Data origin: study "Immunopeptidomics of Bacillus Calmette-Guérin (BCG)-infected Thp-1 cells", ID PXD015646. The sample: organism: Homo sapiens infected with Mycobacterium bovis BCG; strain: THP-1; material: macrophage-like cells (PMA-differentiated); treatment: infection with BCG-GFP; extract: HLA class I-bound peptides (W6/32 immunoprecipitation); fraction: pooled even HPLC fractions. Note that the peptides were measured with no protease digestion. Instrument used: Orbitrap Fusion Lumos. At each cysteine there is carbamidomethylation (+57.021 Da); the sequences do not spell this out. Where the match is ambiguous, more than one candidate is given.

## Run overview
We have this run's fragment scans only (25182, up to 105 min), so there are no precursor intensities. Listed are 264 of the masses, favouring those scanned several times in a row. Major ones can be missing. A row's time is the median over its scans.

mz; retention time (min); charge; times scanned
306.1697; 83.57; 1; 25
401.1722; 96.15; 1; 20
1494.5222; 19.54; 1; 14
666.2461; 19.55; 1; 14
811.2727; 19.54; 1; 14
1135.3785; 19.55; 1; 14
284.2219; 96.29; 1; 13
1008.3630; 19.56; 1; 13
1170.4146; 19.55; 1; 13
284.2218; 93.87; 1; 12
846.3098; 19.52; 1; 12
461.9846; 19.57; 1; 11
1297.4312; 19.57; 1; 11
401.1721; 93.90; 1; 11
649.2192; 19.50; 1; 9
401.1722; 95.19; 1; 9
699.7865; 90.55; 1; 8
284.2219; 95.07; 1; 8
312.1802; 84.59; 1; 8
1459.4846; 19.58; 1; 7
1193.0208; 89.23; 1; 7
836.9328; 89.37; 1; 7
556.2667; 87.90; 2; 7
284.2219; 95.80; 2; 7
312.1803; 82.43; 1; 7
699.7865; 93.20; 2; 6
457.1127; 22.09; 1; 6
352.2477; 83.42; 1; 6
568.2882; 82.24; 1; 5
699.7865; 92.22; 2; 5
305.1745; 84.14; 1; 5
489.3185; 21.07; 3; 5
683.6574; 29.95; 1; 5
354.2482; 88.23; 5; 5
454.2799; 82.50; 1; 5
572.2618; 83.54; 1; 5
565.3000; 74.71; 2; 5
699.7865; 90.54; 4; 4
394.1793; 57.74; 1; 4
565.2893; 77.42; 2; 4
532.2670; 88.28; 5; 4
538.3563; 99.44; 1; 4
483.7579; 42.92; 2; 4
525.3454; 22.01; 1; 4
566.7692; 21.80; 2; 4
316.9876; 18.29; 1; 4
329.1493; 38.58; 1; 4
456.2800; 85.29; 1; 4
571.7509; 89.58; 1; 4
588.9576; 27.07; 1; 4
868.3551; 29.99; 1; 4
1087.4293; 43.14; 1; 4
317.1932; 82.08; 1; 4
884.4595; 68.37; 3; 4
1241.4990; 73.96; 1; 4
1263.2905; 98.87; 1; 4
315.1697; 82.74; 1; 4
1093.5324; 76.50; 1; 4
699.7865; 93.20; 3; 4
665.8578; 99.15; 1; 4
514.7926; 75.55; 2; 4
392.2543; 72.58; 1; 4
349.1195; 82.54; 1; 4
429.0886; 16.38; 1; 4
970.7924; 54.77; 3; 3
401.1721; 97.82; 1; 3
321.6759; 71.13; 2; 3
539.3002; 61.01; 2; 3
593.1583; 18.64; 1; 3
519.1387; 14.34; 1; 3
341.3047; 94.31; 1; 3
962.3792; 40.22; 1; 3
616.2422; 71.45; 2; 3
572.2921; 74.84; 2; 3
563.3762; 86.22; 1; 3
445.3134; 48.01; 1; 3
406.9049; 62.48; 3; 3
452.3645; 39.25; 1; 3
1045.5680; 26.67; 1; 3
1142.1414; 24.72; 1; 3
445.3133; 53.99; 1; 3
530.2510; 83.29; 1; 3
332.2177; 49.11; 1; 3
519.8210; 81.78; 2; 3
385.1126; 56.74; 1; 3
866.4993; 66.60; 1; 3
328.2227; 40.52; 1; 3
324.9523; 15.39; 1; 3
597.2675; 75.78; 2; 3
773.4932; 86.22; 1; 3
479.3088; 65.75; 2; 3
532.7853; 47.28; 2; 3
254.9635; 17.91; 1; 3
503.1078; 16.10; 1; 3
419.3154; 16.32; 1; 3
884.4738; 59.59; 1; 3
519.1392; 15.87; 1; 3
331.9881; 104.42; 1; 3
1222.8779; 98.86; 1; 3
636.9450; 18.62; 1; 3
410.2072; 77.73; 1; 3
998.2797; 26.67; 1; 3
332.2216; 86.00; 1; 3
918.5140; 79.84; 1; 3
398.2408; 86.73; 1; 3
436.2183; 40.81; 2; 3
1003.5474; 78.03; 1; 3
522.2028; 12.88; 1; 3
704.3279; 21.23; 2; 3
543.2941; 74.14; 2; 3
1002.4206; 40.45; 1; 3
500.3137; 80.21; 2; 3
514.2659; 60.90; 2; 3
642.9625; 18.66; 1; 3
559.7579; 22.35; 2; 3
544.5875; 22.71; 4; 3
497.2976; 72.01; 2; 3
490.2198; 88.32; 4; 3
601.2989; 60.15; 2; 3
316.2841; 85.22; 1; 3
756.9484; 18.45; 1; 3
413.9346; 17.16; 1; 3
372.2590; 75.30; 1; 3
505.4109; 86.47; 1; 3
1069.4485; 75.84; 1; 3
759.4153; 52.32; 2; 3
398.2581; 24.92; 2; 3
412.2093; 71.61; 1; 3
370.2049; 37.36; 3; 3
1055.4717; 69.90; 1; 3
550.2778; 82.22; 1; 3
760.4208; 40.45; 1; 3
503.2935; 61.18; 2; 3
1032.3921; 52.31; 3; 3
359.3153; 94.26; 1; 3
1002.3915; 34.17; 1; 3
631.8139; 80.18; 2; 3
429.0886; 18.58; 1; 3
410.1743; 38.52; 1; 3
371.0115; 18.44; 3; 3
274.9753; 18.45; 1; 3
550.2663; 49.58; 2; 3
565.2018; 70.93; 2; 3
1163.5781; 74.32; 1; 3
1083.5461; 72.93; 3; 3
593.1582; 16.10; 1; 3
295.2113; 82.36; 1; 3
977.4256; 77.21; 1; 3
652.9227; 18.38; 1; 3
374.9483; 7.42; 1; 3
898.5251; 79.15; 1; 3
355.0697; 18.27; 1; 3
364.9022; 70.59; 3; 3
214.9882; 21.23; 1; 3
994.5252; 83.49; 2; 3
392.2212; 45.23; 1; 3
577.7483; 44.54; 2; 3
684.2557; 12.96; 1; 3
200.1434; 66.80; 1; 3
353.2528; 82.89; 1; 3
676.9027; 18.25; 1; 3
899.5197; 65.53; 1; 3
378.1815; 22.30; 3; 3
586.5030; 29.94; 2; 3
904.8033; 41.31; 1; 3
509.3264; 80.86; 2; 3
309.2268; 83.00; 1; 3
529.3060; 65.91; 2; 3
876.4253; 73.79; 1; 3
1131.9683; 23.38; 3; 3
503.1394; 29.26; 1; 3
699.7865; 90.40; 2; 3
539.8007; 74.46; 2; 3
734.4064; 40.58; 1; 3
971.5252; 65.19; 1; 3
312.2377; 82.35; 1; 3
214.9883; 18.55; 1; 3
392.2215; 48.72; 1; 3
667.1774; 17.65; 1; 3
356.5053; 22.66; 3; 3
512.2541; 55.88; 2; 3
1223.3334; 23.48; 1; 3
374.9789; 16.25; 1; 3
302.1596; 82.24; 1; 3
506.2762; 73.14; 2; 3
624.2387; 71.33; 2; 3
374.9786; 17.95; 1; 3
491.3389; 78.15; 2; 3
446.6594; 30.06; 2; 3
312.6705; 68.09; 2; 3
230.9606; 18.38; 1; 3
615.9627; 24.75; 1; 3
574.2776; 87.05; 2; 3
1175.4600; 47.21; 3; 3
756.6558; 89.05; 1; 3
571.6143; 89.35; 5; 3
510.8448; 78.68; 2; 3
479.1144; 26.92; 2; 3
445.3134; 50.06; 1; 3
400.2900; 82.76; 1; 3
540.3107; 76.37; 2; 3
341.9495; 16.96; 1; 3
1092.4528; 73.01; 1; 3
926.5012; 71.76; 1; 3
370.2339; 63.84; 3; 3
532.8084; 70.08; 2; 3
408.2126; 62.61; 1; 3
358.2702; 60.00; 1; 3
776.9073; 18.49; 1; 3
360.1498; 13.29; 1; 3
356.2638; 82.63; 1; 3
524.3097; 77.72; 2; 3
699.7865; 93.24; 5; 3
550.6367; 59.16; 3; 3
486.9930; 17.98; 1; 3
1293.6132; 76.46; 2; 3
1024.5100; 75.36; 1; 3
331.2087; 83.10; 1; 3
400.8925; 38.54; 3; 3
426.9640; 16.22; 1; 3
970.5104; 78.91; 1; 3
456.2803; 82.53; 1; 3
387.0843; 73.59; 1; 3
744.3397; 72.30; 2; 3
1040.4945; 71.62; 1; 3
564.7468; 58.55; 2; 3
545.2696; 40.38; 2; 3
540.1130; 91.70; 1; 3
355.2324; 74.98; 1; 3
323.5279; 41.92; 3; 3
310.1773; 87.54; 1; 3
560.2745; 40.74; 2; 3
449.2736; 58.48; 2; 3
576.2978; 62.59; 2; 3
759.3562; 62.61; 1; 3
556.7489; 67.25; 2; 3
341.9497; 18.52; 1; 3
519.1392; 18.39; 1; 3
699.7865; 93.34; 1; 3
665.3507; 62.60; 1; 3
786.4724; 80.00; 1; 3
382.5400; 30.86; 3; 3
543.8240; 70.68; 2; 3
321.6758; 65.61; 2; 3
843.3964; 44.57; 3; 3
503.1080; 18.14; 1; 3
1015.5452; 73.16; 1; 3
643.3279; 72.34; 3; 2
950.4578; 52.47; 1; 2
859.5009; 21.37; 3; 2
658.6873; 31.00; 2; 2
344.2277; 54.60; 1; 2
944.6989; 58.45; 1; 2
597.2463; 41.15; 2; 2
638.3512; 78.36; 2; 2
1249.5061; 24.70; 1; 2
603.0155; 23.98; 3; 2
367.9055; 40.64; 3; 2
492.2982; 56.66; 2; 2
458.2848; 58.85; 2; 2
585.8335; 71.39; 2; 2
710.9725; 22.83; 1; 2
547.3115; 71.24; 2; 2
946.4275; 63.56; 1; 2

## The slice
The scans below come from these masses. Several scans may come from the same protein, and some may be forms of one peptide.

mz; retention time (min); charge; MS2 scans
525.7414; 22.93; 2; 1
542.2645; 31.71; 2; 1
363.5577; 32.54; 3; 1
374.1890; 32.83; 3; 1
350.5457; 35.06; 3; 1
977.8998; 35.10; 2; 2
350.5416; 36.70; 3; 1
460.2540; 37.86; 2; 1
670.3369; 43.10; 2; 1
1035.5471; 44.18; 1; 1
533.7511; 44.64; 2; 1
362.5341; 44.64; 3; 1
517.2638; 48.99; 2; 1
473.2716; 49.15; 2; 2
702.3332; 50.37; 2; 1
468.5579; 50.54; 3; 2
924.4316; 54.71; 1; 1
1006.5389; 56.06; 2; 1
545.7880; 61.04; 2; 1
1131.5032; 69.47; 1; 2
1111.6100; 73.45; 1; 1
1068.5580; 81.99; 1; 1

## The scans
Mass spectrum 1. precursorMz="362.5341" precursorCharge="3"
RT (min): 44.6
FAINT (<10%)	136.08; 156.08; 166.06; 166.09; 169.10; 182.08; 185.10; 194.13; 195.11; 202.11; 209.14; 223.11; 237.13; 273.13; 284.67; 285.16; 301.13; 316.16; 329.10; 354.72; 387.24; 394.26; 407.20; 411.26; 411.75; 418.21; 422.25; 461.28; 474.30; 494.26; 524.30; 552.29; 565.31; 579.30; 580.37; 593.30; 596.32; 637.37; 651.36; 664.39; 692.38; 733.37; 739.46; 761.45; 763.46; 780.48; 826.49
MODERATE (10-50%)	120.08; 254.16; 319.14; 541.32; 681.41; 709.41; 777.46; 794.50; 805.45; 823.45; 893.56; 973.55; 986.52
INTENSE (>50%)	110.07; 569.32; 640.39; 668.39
Sequences that fit:
1) VPRPAFVHY (99%)
From: Proline-, glutamic acid- and leucine-rich protein 1 (PELP1, Q8IZL8, Homo sapiens)
Fragment annotation: 182.08 y1; 319.14 y2; 418.21 y3; 733.37 y6; 986.52 y8; 668.39 b6; 301.13 y2-H2O; 651.36 b6-NH3; 640.39 a6; 316.16 int. PAF; 422.25 int. PRPA; 552.29 int. PAFVH; 569.32 int. PRPAF; 110.07 immonium H; 120.08 immonium F; 136.08 immonium Y

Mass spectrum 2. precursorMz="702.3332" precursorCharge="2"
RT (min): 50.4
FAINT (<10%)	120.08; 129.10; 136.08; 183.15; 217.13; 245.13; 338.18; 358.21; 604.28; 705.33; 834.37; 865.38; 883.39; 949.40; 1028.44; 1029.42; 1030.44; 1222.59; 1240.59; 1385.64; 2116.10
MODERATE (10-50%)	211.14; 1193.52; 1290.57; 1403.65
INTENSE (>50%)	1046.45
Sequences that fit:
1) LPFPDETHERY (99%)
From: GPI-anchor transamidase component GPAA1 (GPAA1, O43292, Homo sapiens)
Fragment annotation: 338.18 y2; 604.28 y4; 705.33 y5; 834.37 y6; 949.40 y7; 1046.45 y8; 1193.52 y9; 1290.57 y10; 211.14 b2; 358.21 b3; 1222.59 b10; 1028.44 y8-H2O; 1029.42 y8-NH3; 183.15 a2; 1403.65 precursor; 217.13 int. PF-CO; 245.13 int. PF; 120.08 immonium F; 136.08 immonium Y

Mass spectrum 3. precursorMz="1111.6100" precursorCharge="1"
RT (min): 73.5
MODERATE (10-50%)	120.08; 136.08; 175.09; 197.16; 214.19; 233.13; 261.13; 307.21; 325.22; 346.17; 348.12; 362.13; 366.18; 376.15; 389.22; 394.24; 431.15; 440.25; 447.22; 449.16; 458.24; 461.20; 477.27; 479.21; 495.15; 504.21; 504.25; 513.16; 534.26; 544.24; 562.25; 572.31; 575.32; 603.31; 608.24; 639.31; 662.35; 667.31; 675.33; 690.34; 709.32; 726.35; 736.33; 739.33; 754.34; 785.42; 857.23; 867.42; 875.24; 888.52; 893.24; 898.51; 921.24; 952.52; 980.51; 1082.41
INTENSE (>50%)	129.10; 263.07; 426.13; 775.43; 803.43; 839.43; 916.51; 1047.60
Sequences that fit:
1) KIM(+15.99)DYSLLL (90%)
From: Phosphatidylinositol 4-phosphate 5-kinase type-1 beta (PIP5K1B, O14986, Homo sapiens) (or a close relative)
Fragment annotation: 389.22 b3; 504.25 b4; 667.31 b5; 754.34 b6; 867.42 b7; 980.51 b8; 325.22 b3-CH4SO; 440.25 b4-CH4SO; 603.31 b5-CH4SO; 690.34 b6-CH4SO; 736.33 b6-H2O; 803.43 b7-CH4SO; 916.51 b8-CH4SO; 214.19 a2; 639.31 a5; 726.35 a6; 839.43 a7; 952.52 a8; 136.08 immonium Y

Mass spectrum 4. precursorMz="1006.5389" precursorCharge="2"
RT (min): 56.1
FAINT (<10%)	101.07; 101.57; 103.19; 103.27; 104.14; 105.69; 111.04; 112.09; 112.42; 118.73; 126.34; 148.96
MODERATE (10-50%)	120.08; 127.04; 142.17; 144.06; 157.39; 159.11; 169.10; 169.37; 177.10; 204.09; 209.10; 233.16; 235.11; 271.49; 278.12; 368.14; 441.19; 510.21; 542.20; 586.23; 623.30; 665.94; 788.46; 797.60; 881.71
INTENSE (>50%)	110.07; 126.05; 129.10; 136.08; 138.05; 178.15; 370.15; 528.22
Sequences that fit: no peptide assigned

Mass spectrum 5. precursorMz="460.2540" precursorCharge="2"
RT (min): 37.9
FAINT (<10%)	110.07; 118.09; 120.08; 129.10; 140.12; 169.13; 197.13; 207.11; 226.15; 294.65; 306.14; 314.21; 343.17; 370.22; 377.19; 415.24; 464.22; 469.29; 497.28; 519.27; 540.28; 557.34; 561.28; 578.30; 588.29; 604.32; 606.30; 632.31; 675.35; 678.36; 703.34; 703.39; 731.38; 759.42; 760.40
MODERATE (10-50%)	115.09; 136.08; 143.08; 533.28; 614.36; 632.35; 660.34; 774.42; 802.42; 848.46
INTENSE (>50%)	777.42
Sequences that fit:
1) AAYGRSPVV (99%)
From: Transducin-like enhancer protein 4 (TLE4, Q04727, Homo sapiens)
Fragment annotation: 118.09 y1; 314.21 y3; 557.34 y5; 614.36 y6; 777.42 y7; 848.46 y8; 143.08 b2; 306.14 b3; 519.27 b5; 606.30 b6; 802.42 b8; 759.42 y7-H2O; 588.29 b6-H2O; 294.65 b6-H2O++; 343.17 b7-H2O++; 115.09 a2; 578.30 a6; 774.42 a8; 169.13 int. PV-CO; 197.13 int. PV; 377.19 int. YGR; 464.22 int. YGRS; 136.08 immonium Y

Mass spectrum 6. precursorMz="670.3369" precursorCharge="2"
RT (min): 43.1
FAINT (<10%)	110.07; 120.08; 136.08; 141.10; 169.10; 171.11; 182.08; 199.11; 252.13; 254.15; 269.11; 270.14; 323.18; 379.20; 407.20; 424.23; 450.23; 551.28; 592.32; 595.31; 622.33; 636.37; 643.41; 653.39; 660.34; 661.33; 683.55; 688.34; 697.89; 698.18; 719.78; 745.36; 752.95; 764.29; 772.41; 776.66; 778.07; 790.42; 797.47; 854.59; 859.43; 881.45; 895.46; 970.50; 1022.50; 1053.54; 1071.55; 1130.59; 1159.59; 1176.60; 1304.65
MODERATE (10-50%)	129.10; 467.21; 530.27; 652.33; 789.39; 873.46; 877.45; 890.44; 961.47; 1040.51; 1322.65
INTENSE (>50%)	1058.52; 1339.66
Sequences that fit:
1) (-17.03)-QGIPATHGKPTSY (99%)
From: Homeodomain-interacting protein kinase 3 (HIPK3, Q9H422, Homo sapiens)
Fragment annotation: 182.08 y1; 269.11 y2; 467.21 y4; 595.31 y5; 652.33 y6; 789.39 y7; 890.44 y8; 961.47 y9; 1058.52 y10; 379.20 b4; 450.23 b5; 551.28 b6; 688.34 b7; 745.36 b8; 873.46 b9; 970.50 b10; 1071.55 b11; 1040.51 y10-H2O; 1053.54 b11-H2O; 254.15 a3; 660.34 a7; 661.33 precursor-H2O++; 1339.66 precursor; 141.10 int. PA-CO; 169.10 int. PA; 171.11 int. GI; 199.11 int. PT; 252.13 int. PAT-H2O; 270.14 int. PAT; 323.18 int. HGK; 407.20 int. PATH; 424.23 int. THGK; 592.32 int. PATHGK; 110.07 immonium H; 136.08 immonium Y

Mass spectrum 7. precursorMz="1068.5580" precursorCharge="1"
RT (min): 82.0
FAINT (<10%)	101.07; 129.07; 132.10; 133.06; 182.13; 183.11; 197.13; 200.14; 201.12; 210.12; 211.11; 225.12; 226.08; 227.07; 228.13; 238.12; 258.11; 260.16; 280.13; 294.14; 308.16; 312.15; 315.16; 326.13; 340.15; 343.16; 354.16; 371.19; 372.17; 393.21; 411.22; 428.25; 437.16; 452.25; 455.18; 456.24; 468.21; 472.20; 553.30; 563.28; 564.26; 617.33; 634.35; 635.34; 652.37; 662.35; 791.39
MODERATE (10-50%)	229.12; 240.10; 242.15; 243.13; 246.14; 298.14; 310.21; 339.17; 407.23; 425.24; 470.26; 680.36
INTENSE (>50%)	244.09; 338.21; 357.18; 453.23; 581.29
Sequences that fit:
1) (-17.03)-QLLDQVEQI (99%)
From: Transmembrane emp24 domain-containing protein 4 (TMED4, Q7Z7H5, Homo sapiens)
Fragment annotation: 132.10 y1; 260.16 y2; 225.12 b2; 338.21 b3; 453.23 b4; 581.29 b5; 680.36 b6; 242.15 y2-H2O; 371.19 y3-H2O; 470.26 y4-H2O; 563.28 b5-H2O; 564.26 b5-NH3; 662.35 b6-H2O; 791.39 b7-H2O; 197.13 a2; 310.21 a3; 425.24 a4; 553.30 a5; 652.37 a6; 200.14 int. QV-CO; 201.12 int. LD-CO; 228.13 int. QV; 229.12 int. LD; 240.10 int. EQ-H2O; 244.09 int. DQ; 258.11 int. EQ; 343.16 int. DQV; 357.18 int. LDQ; 456.24 int. LDQV; 472.20 int. DQVE; 101.07 immonium Q

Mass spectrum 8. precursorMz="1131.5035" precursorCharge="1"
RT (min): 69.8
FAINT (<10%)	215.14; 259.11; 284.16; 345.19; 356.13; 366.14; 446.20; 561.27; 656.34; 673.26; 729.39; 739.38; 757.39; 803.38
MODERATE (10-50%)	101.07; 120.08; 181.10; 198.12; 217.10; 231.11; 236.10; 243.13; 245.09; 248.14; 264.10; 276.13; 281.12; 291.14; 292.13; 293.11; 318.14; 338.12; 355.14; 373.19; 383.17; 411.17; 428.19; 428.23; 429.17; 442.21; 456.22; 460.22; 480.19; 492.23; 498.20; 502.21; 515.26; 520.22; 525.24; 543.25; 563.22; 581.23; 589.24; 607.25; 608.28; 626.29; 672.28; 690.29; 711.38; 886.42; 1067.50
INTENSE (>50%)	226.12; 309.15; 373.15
Sequences that fit:
1) M(+15.99)PQFSTIEY (99%)
From: Protein transport protein Sec23B (SEC23B, Q15437, Homo sapiens)
Fragment annotation: 245.09 b2; 373.15 b3; 520.22 b4; 607.25 b5; 293.11 y2-H2O; 181.10 b2-CH4SO; 309.15 b3-CH4SO; 456.22 b4-CH4SO; 502.21 b4-H2O; 543.25 b5-CH4SO; 589.24 b5-H2O; 690.29 b6-H2O; 757.39 b7-CH4SO; 803.38 b7-H2O; 217.10 a2; 492.23 a4; 1067.50 precursor-CH4SO; 373.19 int. PQF; 460.22 int. PQFS; 561.27 int. PQFST; 101.07 immonium Q; 120.08 immonium F

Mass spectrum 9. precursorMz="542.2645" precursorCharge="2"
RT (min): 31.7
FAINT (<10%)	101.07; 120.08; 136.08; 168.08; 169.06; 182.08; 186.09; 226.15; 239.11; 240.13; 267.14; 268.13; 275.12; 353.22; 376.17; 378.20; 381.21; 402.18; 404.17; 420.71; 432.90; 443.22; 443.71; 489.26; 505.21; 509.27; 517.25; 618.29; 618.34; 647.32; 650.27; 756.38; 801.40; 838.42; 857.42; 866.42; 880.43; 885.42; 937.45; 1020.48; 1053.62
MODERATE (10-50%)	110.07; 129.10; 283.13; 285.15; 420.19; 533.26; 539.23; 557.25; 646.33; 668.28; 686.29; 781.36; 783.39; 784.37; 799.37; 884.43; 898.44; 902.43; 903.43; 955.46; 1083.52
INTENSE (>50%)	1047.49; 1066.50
Sequences that fit:
1) QGVLEHHTY (99%)
From: GPI-anchor transamidase component GPAA1 (GPAA1, O43292, Homo sapiens)
Fragment annotation: 182.08 y1; 283.13 y2; 420.19 y3; 557.25 y4; 686.29 y5; 799.37 y6; 898.44 y7; 955.46 y8; 186.09 b2; 285.15 b3; 801.40 b7; 402.18 y3-H2O; 539.23 y4-H2O; 668.28 y5-H2O; 781.36 y6-H2O; 880.43 y7-H2O; 937.45 y8-H2O; 168.08 b2-H2O; 169.06 b2-NH3; 267.14 b3-H2O; 268.13 b3-NH3; 381.21 b4-NH3; 509.27 b5-H2O; 646.33 b6-H2O; 647.32 b6-NH3; 783.39 b7-H2O; 784.37 b7-NH3; 884.43 b8-H2O; 885.42 b8-NH3; 443.22 b8-NH3++; 101.07 a1; 533.26 precursor-H2O++; 1083.52 precursor; 239.11 int. HT; 275.12 int. HH; 376.17 int. HHT; 404.17 int. EHH; 505.21 int. EHHT; 517.25 int. LEHH; 110.07 immonium H; 136.08 immonium Y

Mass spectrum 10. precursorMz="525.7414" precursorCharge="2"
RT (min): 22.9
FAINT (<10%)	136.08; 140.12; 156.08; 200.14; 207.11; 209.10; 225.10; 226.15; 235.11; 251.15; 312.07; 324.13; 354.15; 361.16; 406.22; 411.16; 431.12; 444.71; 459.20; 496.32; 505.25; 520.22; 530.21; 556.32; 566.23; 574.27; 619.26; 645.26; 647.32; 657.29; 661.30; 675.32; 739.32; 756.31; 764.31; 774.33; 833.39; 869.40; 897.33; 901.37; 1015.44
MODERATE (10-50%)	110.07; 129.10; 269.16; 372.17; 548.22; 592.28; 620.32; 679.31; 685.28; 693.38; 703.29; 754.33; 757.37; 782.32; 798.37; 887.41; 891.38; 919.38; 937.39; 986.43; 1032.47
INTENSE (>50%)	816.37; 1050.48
Sequences that fit:
1) YAHSGEHHL (99%)
From: Zinc finger protein 319 (ZNF319, Q9P2F9, Homo sapiens)
Fragment annotation: 269.16 y2; 406.22 y3; 592.28 y5; 679.31 y6; 816.37 y7; 887.41 y8; 235.11 b2; 372.17 b3; 459.20 b4; 645.26 b6; 782.32 b7; 919.38 b8; 251.15 y2-H2O; 574.27 y5-H2O; 661.30 y6-H2O; 798.37 y7-H2O; 869.40 y8-H2O; 354.15 b3-H2O; 764.31 b7-H2O; 901.37 b8-H2O; 207.11 a2; 754.33 a7; 891.38 a8; 209.10 int. AH; 225.10 int. HS; 324.13 int. GEH; 411.16 int. HSGE; 110.07 immonium H; 136.08 immonium Y

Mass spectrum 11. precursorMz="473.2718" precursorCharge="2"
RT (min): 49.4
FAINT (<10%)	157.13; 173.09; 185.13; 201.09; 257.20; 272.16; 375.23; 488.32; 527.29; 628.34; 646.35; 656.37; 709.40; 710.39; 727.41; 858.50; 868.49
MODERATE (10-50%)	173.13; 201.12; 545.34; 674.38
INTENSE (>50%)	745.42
Sequences that fit:
1) SLAEGLRTV (99%)
From: 2'-5'-oligoadenylate synthase 3 (OAS3, Q9Y6K5, Homo sapiens)
Fragment annotation: 375.23 y3; 488.32 y4; 545.34 y5; 674.38 y6; 745.42 y7; 858.50 y8; 201.12 b2; 272.16 b3; 727.41 b7; 656.37 y6-H2O; 709.40 b7-H2O; 710.39 b7-NH3; 173.13 a2; 157.13 int. LA-CO; 173.09 int. AE-CO; 185.13 int. LA; 201.09 int. AE

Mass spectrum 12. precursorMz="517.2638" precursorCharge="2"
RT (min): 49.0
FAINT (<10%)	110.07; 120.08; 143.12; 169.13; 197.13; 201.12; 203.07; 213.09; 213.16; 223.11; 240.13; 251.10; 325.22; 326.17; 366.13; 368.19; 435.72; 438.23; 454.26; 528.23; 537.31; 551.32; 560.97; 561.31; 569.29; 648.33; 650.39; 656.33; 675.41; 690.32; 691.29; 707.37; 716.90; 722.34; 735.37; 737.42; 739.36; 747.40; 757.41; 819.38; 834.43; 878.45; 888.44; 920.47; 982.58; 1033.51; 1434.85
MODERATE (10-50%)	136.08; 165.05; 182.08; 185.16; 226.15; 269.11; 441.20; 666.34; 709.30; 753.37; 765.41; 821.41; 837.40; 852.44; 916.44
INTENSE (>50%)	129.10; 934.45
Sequences that fit:
1) VPKPDLDSY (99%)
From: DNA replication complex GINS protein SLD5 (GINS4, Q9BRT9, Homo sapiens)
Fragment annotation: 182.08 y1; 269.11 y2; 709.30 y6; 837.40 y7; 934.45 y8; 197.13 b2; 325.22 b3; 537.31 b5; 650.39 b6; 765.41 b7; 852.44 b8; 251.10 y2-H2O; 366.13 y3-H2O; 691.29 y6-H2O; 819.38 y7-H2O; 916.44 y8-H2O; 747.40 b7-H2O; 834.43 b8-H2O; 169.13 a2; 737.42 a7; 203.07 int. DS; 213.09 int. PD; 226.15 int. PK; 326.17 int. PDL; 438.23 int. PKPD; 441.20 int. PDLD; 454.26 int. KPDL; 528.23 int. PDLDS; 551.32 int. PKPDL; 666.34 int. PKPDLD; 136.08 immonium Y

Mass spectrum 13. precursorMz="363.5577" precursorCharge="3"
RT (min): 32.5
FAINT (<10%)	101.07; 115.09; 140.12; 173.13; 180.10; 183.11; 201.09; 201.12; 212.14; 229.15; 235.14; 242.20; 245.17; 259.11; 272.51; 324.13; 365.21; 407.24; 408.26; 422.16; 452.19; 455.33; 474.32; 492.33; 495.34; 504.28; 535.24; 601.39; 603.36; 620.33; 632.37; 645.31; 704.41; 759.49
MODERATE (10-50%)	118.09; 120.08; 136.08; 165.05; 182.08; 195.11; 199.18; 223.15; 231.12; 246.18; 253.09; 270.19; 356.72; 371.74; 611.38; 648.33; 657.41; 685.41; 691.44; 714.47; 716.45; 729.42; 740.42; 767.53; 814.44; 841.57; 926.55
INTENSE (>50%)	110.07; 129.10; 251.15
Sequences that fit:
1) HLIKHLQTV (95%)
From: Kynurenine--oxoglutarate transaminase 3 (KYAT3, Q6YP21, Homo sapiens)
Fragment annotation: 118.09 y1; 251.15 b2; 492.33 b4; 371.74 b6++; 201.12 y2-H2O; 474.32 b4-H2O; 611.38 b5-H2O; 223.15 a2; 101.07 immonium Q; 110.07 immonium H

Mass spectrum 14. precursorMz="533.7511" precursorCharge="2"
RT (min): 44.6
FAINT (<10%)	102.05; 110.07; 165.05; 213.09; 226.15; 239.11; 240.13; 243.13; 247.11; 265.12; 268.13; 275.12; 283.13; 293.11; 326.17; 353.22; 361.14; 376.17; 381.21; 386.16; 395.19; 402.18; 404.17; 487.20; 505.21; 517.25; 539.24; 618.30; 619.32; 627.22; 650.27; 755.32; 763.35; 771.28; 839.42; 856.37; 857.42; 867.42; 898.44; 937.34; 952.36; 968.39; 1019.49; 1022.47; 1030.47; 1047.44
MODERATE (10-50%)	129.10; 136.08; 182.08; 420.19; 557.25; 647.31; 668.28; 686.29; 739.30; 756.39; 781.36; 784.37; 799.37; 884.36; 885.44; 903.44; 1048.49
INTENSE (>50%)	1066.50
Against scan 9, this peptide measures about 17.03 Da lighter. The peaks in common include scan 9's y1, y2, y3, y4, y5, y6 and y7. Shifted by that mass: scan 9's b3 to 268.13, b7 to 784.37.
Sequences that fit:
1) (-17.03)-QGVLEHHTY (99%)
From: GPI-anchor transamidase component GPAA1 (GPAA1, O43292, Homo sapiens)
Fragment annotation: 182.08 y1; 283.13 y2; 420.19 y3; 557.25 y4; 686.29 y5; 799.37 y6; 898.44 y7; 268.13 b3; 381.21 b4; 647.31 b6; 784.37 b7; 265.12 y2-H2O; 402.18 y3-H2O; 539.24 y4-H2O; 668.28 y5-H2O; 781.36 y6-H2O; 867.42 b8-H2O; 240.13 a3; 353.22 a4; 619.32 a6; 1066.50 precursor; 239.11 int. HT; 243.13 int. LE; 275.12 int. HH; 376.17 int. HHT; 386.16 int. EHH-H2O; 404.17 int. EHH; 505.21 int. EHHT; 517.25 int. LEHH; 102.05 immonium E; 110.07 immonium H; 136.08 immonium Y

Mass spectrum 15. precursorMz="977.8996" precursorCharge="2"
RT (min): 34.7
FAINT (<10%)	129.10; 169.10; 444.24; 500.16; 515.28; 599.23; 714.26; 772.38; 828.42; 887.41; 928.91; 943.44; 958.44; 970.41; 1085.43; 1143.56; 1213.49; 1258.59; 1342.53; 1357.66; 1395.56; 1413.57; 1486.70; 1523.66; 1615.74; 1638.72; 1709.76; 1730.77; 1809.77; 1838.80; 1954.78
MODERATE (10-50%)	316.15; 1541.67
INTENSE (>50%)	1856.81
Sequences that fit: unidentified

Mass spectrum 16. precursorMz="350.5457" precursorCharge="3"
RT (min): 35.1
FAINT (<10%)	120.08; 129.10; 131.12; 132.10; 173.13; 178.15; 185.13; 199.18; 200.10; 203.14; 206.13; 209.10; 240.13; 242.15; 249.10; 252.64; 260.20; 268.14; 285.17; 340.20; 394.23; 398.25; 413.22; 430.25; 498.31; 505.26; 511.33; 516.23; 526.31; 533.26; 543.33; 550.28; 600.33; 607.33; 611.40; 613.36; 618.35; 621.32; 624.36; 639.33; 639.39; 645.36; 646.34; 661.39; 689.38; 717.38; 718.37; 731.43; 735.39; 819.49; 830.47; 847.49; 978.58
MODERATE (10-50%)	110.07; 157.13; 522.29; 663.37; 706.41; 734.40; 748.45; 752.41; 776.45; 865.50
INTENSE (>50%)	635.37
Sequences that fit:
1) ALLQRQHAL (99%)
From: Rho guanine nucleotide exchange factor 2 (ARHGEF2, Q92974, Homo sapiens)
Fragment annotation: 132.10 y1; 203.14 y2; 340.20 y3; 624.36 y5; 752.41 y6; 865.50 y7; 978.58 y8; 185.13 b2; 847.49 b7; 607.33 y5-NH3; 735.39 y6-NH3; 157.13 a2; 819.49 a7; 398.25 int. LQR; 413.22 int. QRQ; 511.33 int. LLQR; 526.31 int. LQRQ; 550.28 int. QRQH; 110.07 immonium H

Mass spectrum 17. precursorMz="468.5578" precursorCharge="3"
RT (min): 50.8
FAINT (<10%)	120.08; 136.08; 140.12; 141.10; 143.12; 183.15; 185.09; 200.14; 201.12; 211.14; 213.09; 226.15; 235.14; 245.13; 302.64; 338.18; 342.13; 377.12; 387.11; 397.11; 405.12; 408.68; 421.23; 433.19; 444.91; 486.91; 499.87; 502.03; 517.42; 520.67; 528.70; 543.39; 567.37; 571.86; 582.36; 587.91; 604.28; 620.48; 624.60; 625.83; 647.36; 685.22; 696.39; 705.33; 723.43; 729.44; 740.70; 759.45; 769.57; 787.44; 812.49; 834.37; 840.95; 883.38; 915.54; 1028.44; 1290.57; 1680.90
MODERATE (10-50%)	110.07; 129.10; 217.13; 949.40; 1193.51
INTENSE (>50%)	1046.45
The same neutral mass as scan 2, in a different charge state and at about the same time. Recurring here: scan 2's y2, y4, y5, y6, y7, y8, y9 and y10.
Sequences that fit:
1) LPFPDETHERY (99%)
From: GPI-anchor transamidase component GPAA1 (GPAA1, O43292, Homo sapiens)
Fragment annotation: 338.18 y2; 604.28 y4; 302.64 y4++; 705.33 y5; 834.37 y6; 949.40 y7; 1046.45 y8; 1193.51 y9; 1290.57 y10; 211.14 b2; 408.68 y6-H2O++; 1028.44 y8-H2O; 183.15 a2; 185.09 int. PD-CO; 213.09 int. PD; 217.13 int. PF-CO; 245.13 int. PF; 342.13 int. PDE; 110.07 immonium H; 120.08 immonium F; 136.08 immonium Y

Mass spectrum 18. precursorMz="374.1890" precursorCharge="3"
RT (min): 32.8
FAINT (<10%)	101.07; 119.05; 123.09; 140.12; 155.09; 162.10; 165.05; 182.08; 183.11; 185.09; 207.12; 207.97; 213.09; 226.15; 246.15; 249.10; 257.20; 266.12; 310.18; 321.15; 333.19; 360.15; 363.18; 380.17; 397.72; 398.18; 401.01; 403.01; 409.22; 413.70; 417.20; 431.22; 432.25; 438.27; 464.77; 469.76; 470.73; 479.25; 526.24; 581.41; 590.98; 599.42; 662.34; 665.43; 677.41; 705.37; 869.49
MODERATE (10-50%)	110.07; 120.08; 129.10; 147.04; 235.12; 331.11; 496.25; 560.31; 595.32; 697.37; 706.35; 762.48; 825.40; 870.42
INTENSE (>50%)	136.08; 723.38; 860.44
Sequences that fit:
1) YPHQVSARY (99%)
From: WD repeat-containing protein 7 (WDR7, Q9Y4E6, Homo sapiens)
Fragment annotation: 182.08 y1; 409.22 y3; 496.25 y4; 595.32 y5; 723.38 y6; 860.44 y7; 479.25 y8++; 398.18 b3; 526.24 b4; 321.15 y2-NH3; 705.37 y6-H2O; 706.35 y6-NH3; 470.73 y8-NH3++; 380.17 b3-H2O; 207.12 int. PH-CO; 235.12 int. PH; 266.12 int. HQ; 363.18 int. PHQ; 101.07 immonium Q; 110.07 immonium H; 136.08 immonium Y

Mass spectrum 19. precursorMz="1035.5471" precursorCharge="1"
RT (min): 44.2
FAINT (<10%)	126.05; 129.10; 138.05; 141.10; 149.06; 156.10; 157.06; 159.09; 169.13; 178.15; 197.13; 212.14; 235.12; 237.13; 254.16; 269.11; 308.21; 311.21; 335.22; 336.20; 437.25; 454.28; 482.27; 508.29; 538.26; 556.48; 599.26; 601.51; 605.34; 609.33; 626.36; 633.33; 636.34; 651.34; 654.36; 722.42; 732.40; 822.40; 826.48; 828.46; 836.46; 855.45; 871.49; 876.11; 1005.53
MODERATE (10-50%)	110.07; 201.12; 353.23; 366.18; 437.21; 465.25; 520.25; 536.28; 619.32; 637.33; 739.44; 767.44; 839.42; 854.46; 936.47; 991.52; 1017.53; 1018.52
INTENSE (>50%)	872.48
Sequences that fit:
1) VPREATISY (99%)
From: Phosphatidylinositol 4,5-bisphosphate 3-kinase catalytic subunit beta isoform (PIK3CB, P42338, Homo sapiens)
Fragment annotation: 269.11 y2; 839.42 y7; 936.47 y8; 197.13 b2; 353.23 b3; 482.27 b4; 654.36 b6; 767.44 b7; 854.46 b8; 822.40 y7-NH3; 465.25 b4-NH3; 536.28 b5-NH3; 636.34 b6-H2O; 637.33 b6-NH3; 836.46 b8-H2O; 169.13 a2; 454.28 a4; 626.36 a6; 739.44 a7; 826.48 a8; 1017.53 precursor-H2O; 1018.52 precursor-NH3

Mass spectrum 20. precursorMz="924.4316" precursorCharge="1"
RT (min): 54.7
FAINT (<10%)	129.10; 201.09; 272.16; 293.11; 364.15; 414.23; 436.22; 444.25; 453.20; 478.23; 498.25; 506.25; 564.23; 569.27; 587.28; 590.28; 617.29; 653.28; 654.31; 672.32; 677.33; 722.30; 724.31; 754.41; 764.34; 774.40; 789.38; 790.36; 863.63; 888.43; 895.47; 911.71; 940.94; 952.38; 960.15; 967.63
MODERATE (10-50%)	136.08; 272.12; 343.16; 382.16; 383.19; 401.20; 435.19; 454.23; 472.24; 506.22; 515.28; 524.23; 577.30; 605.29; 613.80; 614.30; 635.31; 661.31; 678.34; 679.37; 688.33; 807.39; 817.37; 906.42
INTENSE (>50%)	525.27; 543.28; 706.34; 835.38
Sequences that fit:
1) SLAEAAYEA (99%)
From: Importin subunit beta-1 (KPNB1, Q14974, Homo sapiens)
Fragment annotation: 382.16 y3; 453.20 y4; 524.23 y5; 653.28 y6; 724.31 y7; 272.16 b3; 401.20 b4; 472.24 b5; 543.28 b6; 706.34 b7; 835.38 b8; 201.09 y2-H2O; 364.15 y3-H2O; 435.19 y4-H2O; 506.22 y5-H2O; 383.19 b4-H2O; 454.23 b5-H2O; 525.27 b6-H2O; 688.33 b7-H2O; 817.37 b8-H2O; 444.25 a5; 515.28 a6; 678.34 a7; 807.39 a8; 906.42 precursor-H2O; 272.12 int. AEA; 293.11 int. YE; 343.16 int. AEAA; 136.08 immonium Y

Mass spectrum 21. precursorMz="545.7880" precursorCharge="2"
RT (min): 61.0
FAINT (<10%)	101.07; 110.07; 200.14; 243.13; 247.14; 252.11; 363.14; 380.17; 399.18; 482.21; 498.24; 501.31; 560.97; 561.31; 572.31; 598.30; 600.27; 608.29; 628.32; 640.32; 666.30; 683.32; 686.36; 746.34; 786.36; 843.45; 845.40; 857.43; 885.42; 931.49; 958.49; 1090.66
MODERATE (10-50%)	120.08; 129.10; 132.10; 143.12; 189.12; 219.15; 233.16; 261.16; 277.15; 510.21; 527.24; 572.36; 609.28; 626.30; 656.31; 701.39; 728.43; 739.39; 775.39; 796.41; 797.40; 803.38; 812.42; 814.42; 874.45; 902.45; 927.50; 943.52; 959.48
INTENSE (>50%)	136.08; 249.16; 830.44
Sequences that fit:
1) YLQNHFVGL (99%)
From: Terminal nucleotidyltransferase 5A (TENT5A, Q96IP4, Homo sapiens)
Fragment annotation: 132.10 y1; 189.12 y2; 572.31 y5; 686.36 y6; 814.42 y7; 927.50 y8; 277.15 b2; 656.31 b5; 803.38 b6; 902.45 b7; 959.48 b8; 797.40 y7-NH3; 786.36 b6-NH3; 885.42 b7-NH3; 249.16 a2; 628.32 a5; 775.39 a6; 874.45 a7; 219.15 int. FV-CO; 247.14 int. FV; 252.11 int. NH; 380.17 int. QNH; 399.18 int. NHF; 527.24 int. QNHF; 101.07 immonium Q; 110.07 immonium H; 120.08 immonium F; 136.08 immonium Y

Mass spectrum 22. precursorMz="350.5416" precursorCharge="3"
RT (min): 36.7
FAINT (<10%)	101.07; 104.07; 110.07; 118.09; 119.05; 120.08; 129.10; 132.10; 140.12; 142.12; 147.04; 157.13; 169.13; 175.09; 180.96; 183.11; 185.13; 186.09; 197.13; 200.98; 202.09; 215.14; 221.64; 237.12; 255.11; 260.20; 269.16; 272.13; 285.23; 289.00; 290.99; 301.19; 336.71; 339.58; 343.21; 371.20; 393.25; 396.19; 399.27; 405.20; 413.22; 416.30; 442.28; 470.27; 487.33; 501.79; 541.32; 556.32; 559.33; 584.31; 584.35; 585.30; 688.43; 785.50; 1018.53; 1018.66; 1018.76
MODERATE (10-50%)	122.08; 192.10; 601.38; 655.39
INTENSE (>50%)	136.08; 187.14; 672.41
Sequences that fit:
1) YTIANARKL (99%)
From: Protein XRP2 (RP2, O75695, Homo sapiens)
Fragment annotation: 132.10 y1; 260.20 y2; 416.30 y3; 487.33 y4; 601.38 y5; 301.19 y5++; 672.41 y6; 336.71 y6++; 785.50 y7; 393.25 y7++; 399.27 y3-NH3; 584.35 y5-NH3; 655.39 y6-NH3; 237.12 a2; 157.13 int. IA-CO; 185.13 int. IA; 186.09 int. AN; 187.14 int. TI-CO; 197.13 int. TI-H2O; 215.14 int. TI; 413.22 int. ANAR; 136.08 immonium Y

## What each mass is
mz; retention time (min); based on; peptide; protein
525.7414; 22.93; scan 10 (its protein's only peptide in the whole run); YAHSGEHHL; ZNF319 (rests on one peptide)
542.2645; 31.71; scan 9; QGVLEHHTY; GPAA1
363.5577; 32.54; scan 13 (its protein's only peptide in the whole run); HLIKHLQTV; KYAT3 (rests on one peptide)
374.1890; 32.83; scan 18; YPHQVSARY; WDR7
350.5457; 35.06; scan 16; ALLQRQHAL; ARHGEF2
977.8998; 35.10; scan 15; unknown; -
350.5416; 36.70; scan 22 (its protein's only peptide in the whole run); YTIANARKL; RP2 (rests on one peptide)
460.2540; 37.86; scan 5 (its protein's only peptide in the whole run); AAYGRSPVV; TLE4 (rests on one peptide)
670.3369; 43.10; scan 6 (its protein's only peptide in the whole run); (-17.03)-QGIPATHGKPTSY; HIPK3 (rests on one peptide)
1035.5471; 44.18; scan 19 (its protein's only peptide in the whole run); VPREATISY; PIK3CB (rests on one peptide)
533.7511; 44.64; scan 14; (-17.03)-QGVLEHHTY; GPAA1
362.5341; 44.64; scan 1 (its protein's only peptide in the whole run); VPRPAFVHY; PELP1 (rests on one peptide)
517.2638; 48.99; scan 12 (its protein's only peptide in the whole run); VPKPDLDSY; GINS4 (rests on one peptide)
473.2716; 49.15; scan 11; SLAEGLRTV; OAS3
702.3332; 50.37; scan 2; LPFPDETHERY; GPAA1
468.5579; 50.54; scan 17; LPFPDETHERY; GPAA1
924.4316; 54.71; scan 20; SLAEAAYEA; KPNB1
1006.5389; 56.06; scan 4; unknown; -
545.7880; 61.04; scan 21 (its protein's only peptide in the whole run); YLQNHFVGL; TENT5A (rests on one peptide)
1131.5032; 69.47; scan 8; M(+15.99)PQFSTIEY; SEC23B
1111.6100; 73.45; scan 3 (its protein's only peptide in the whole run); KIM(+15.99)DYSLLL; PIP5K1B (or a close relative) (rests on one peptide)
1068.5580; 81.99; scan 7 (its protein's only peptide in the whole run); (-17.03)-QLLDQVEQI; TMED4 (rests on one peptide)

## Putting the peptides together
- Scans 2, 9, 14 and 17: 2 peptides of GPI-anchor transamidase component GPAA1 (GPAA1, O43292, Homo sapiens). These scans cover residues 112-122 and 587-595 of its 621 residues.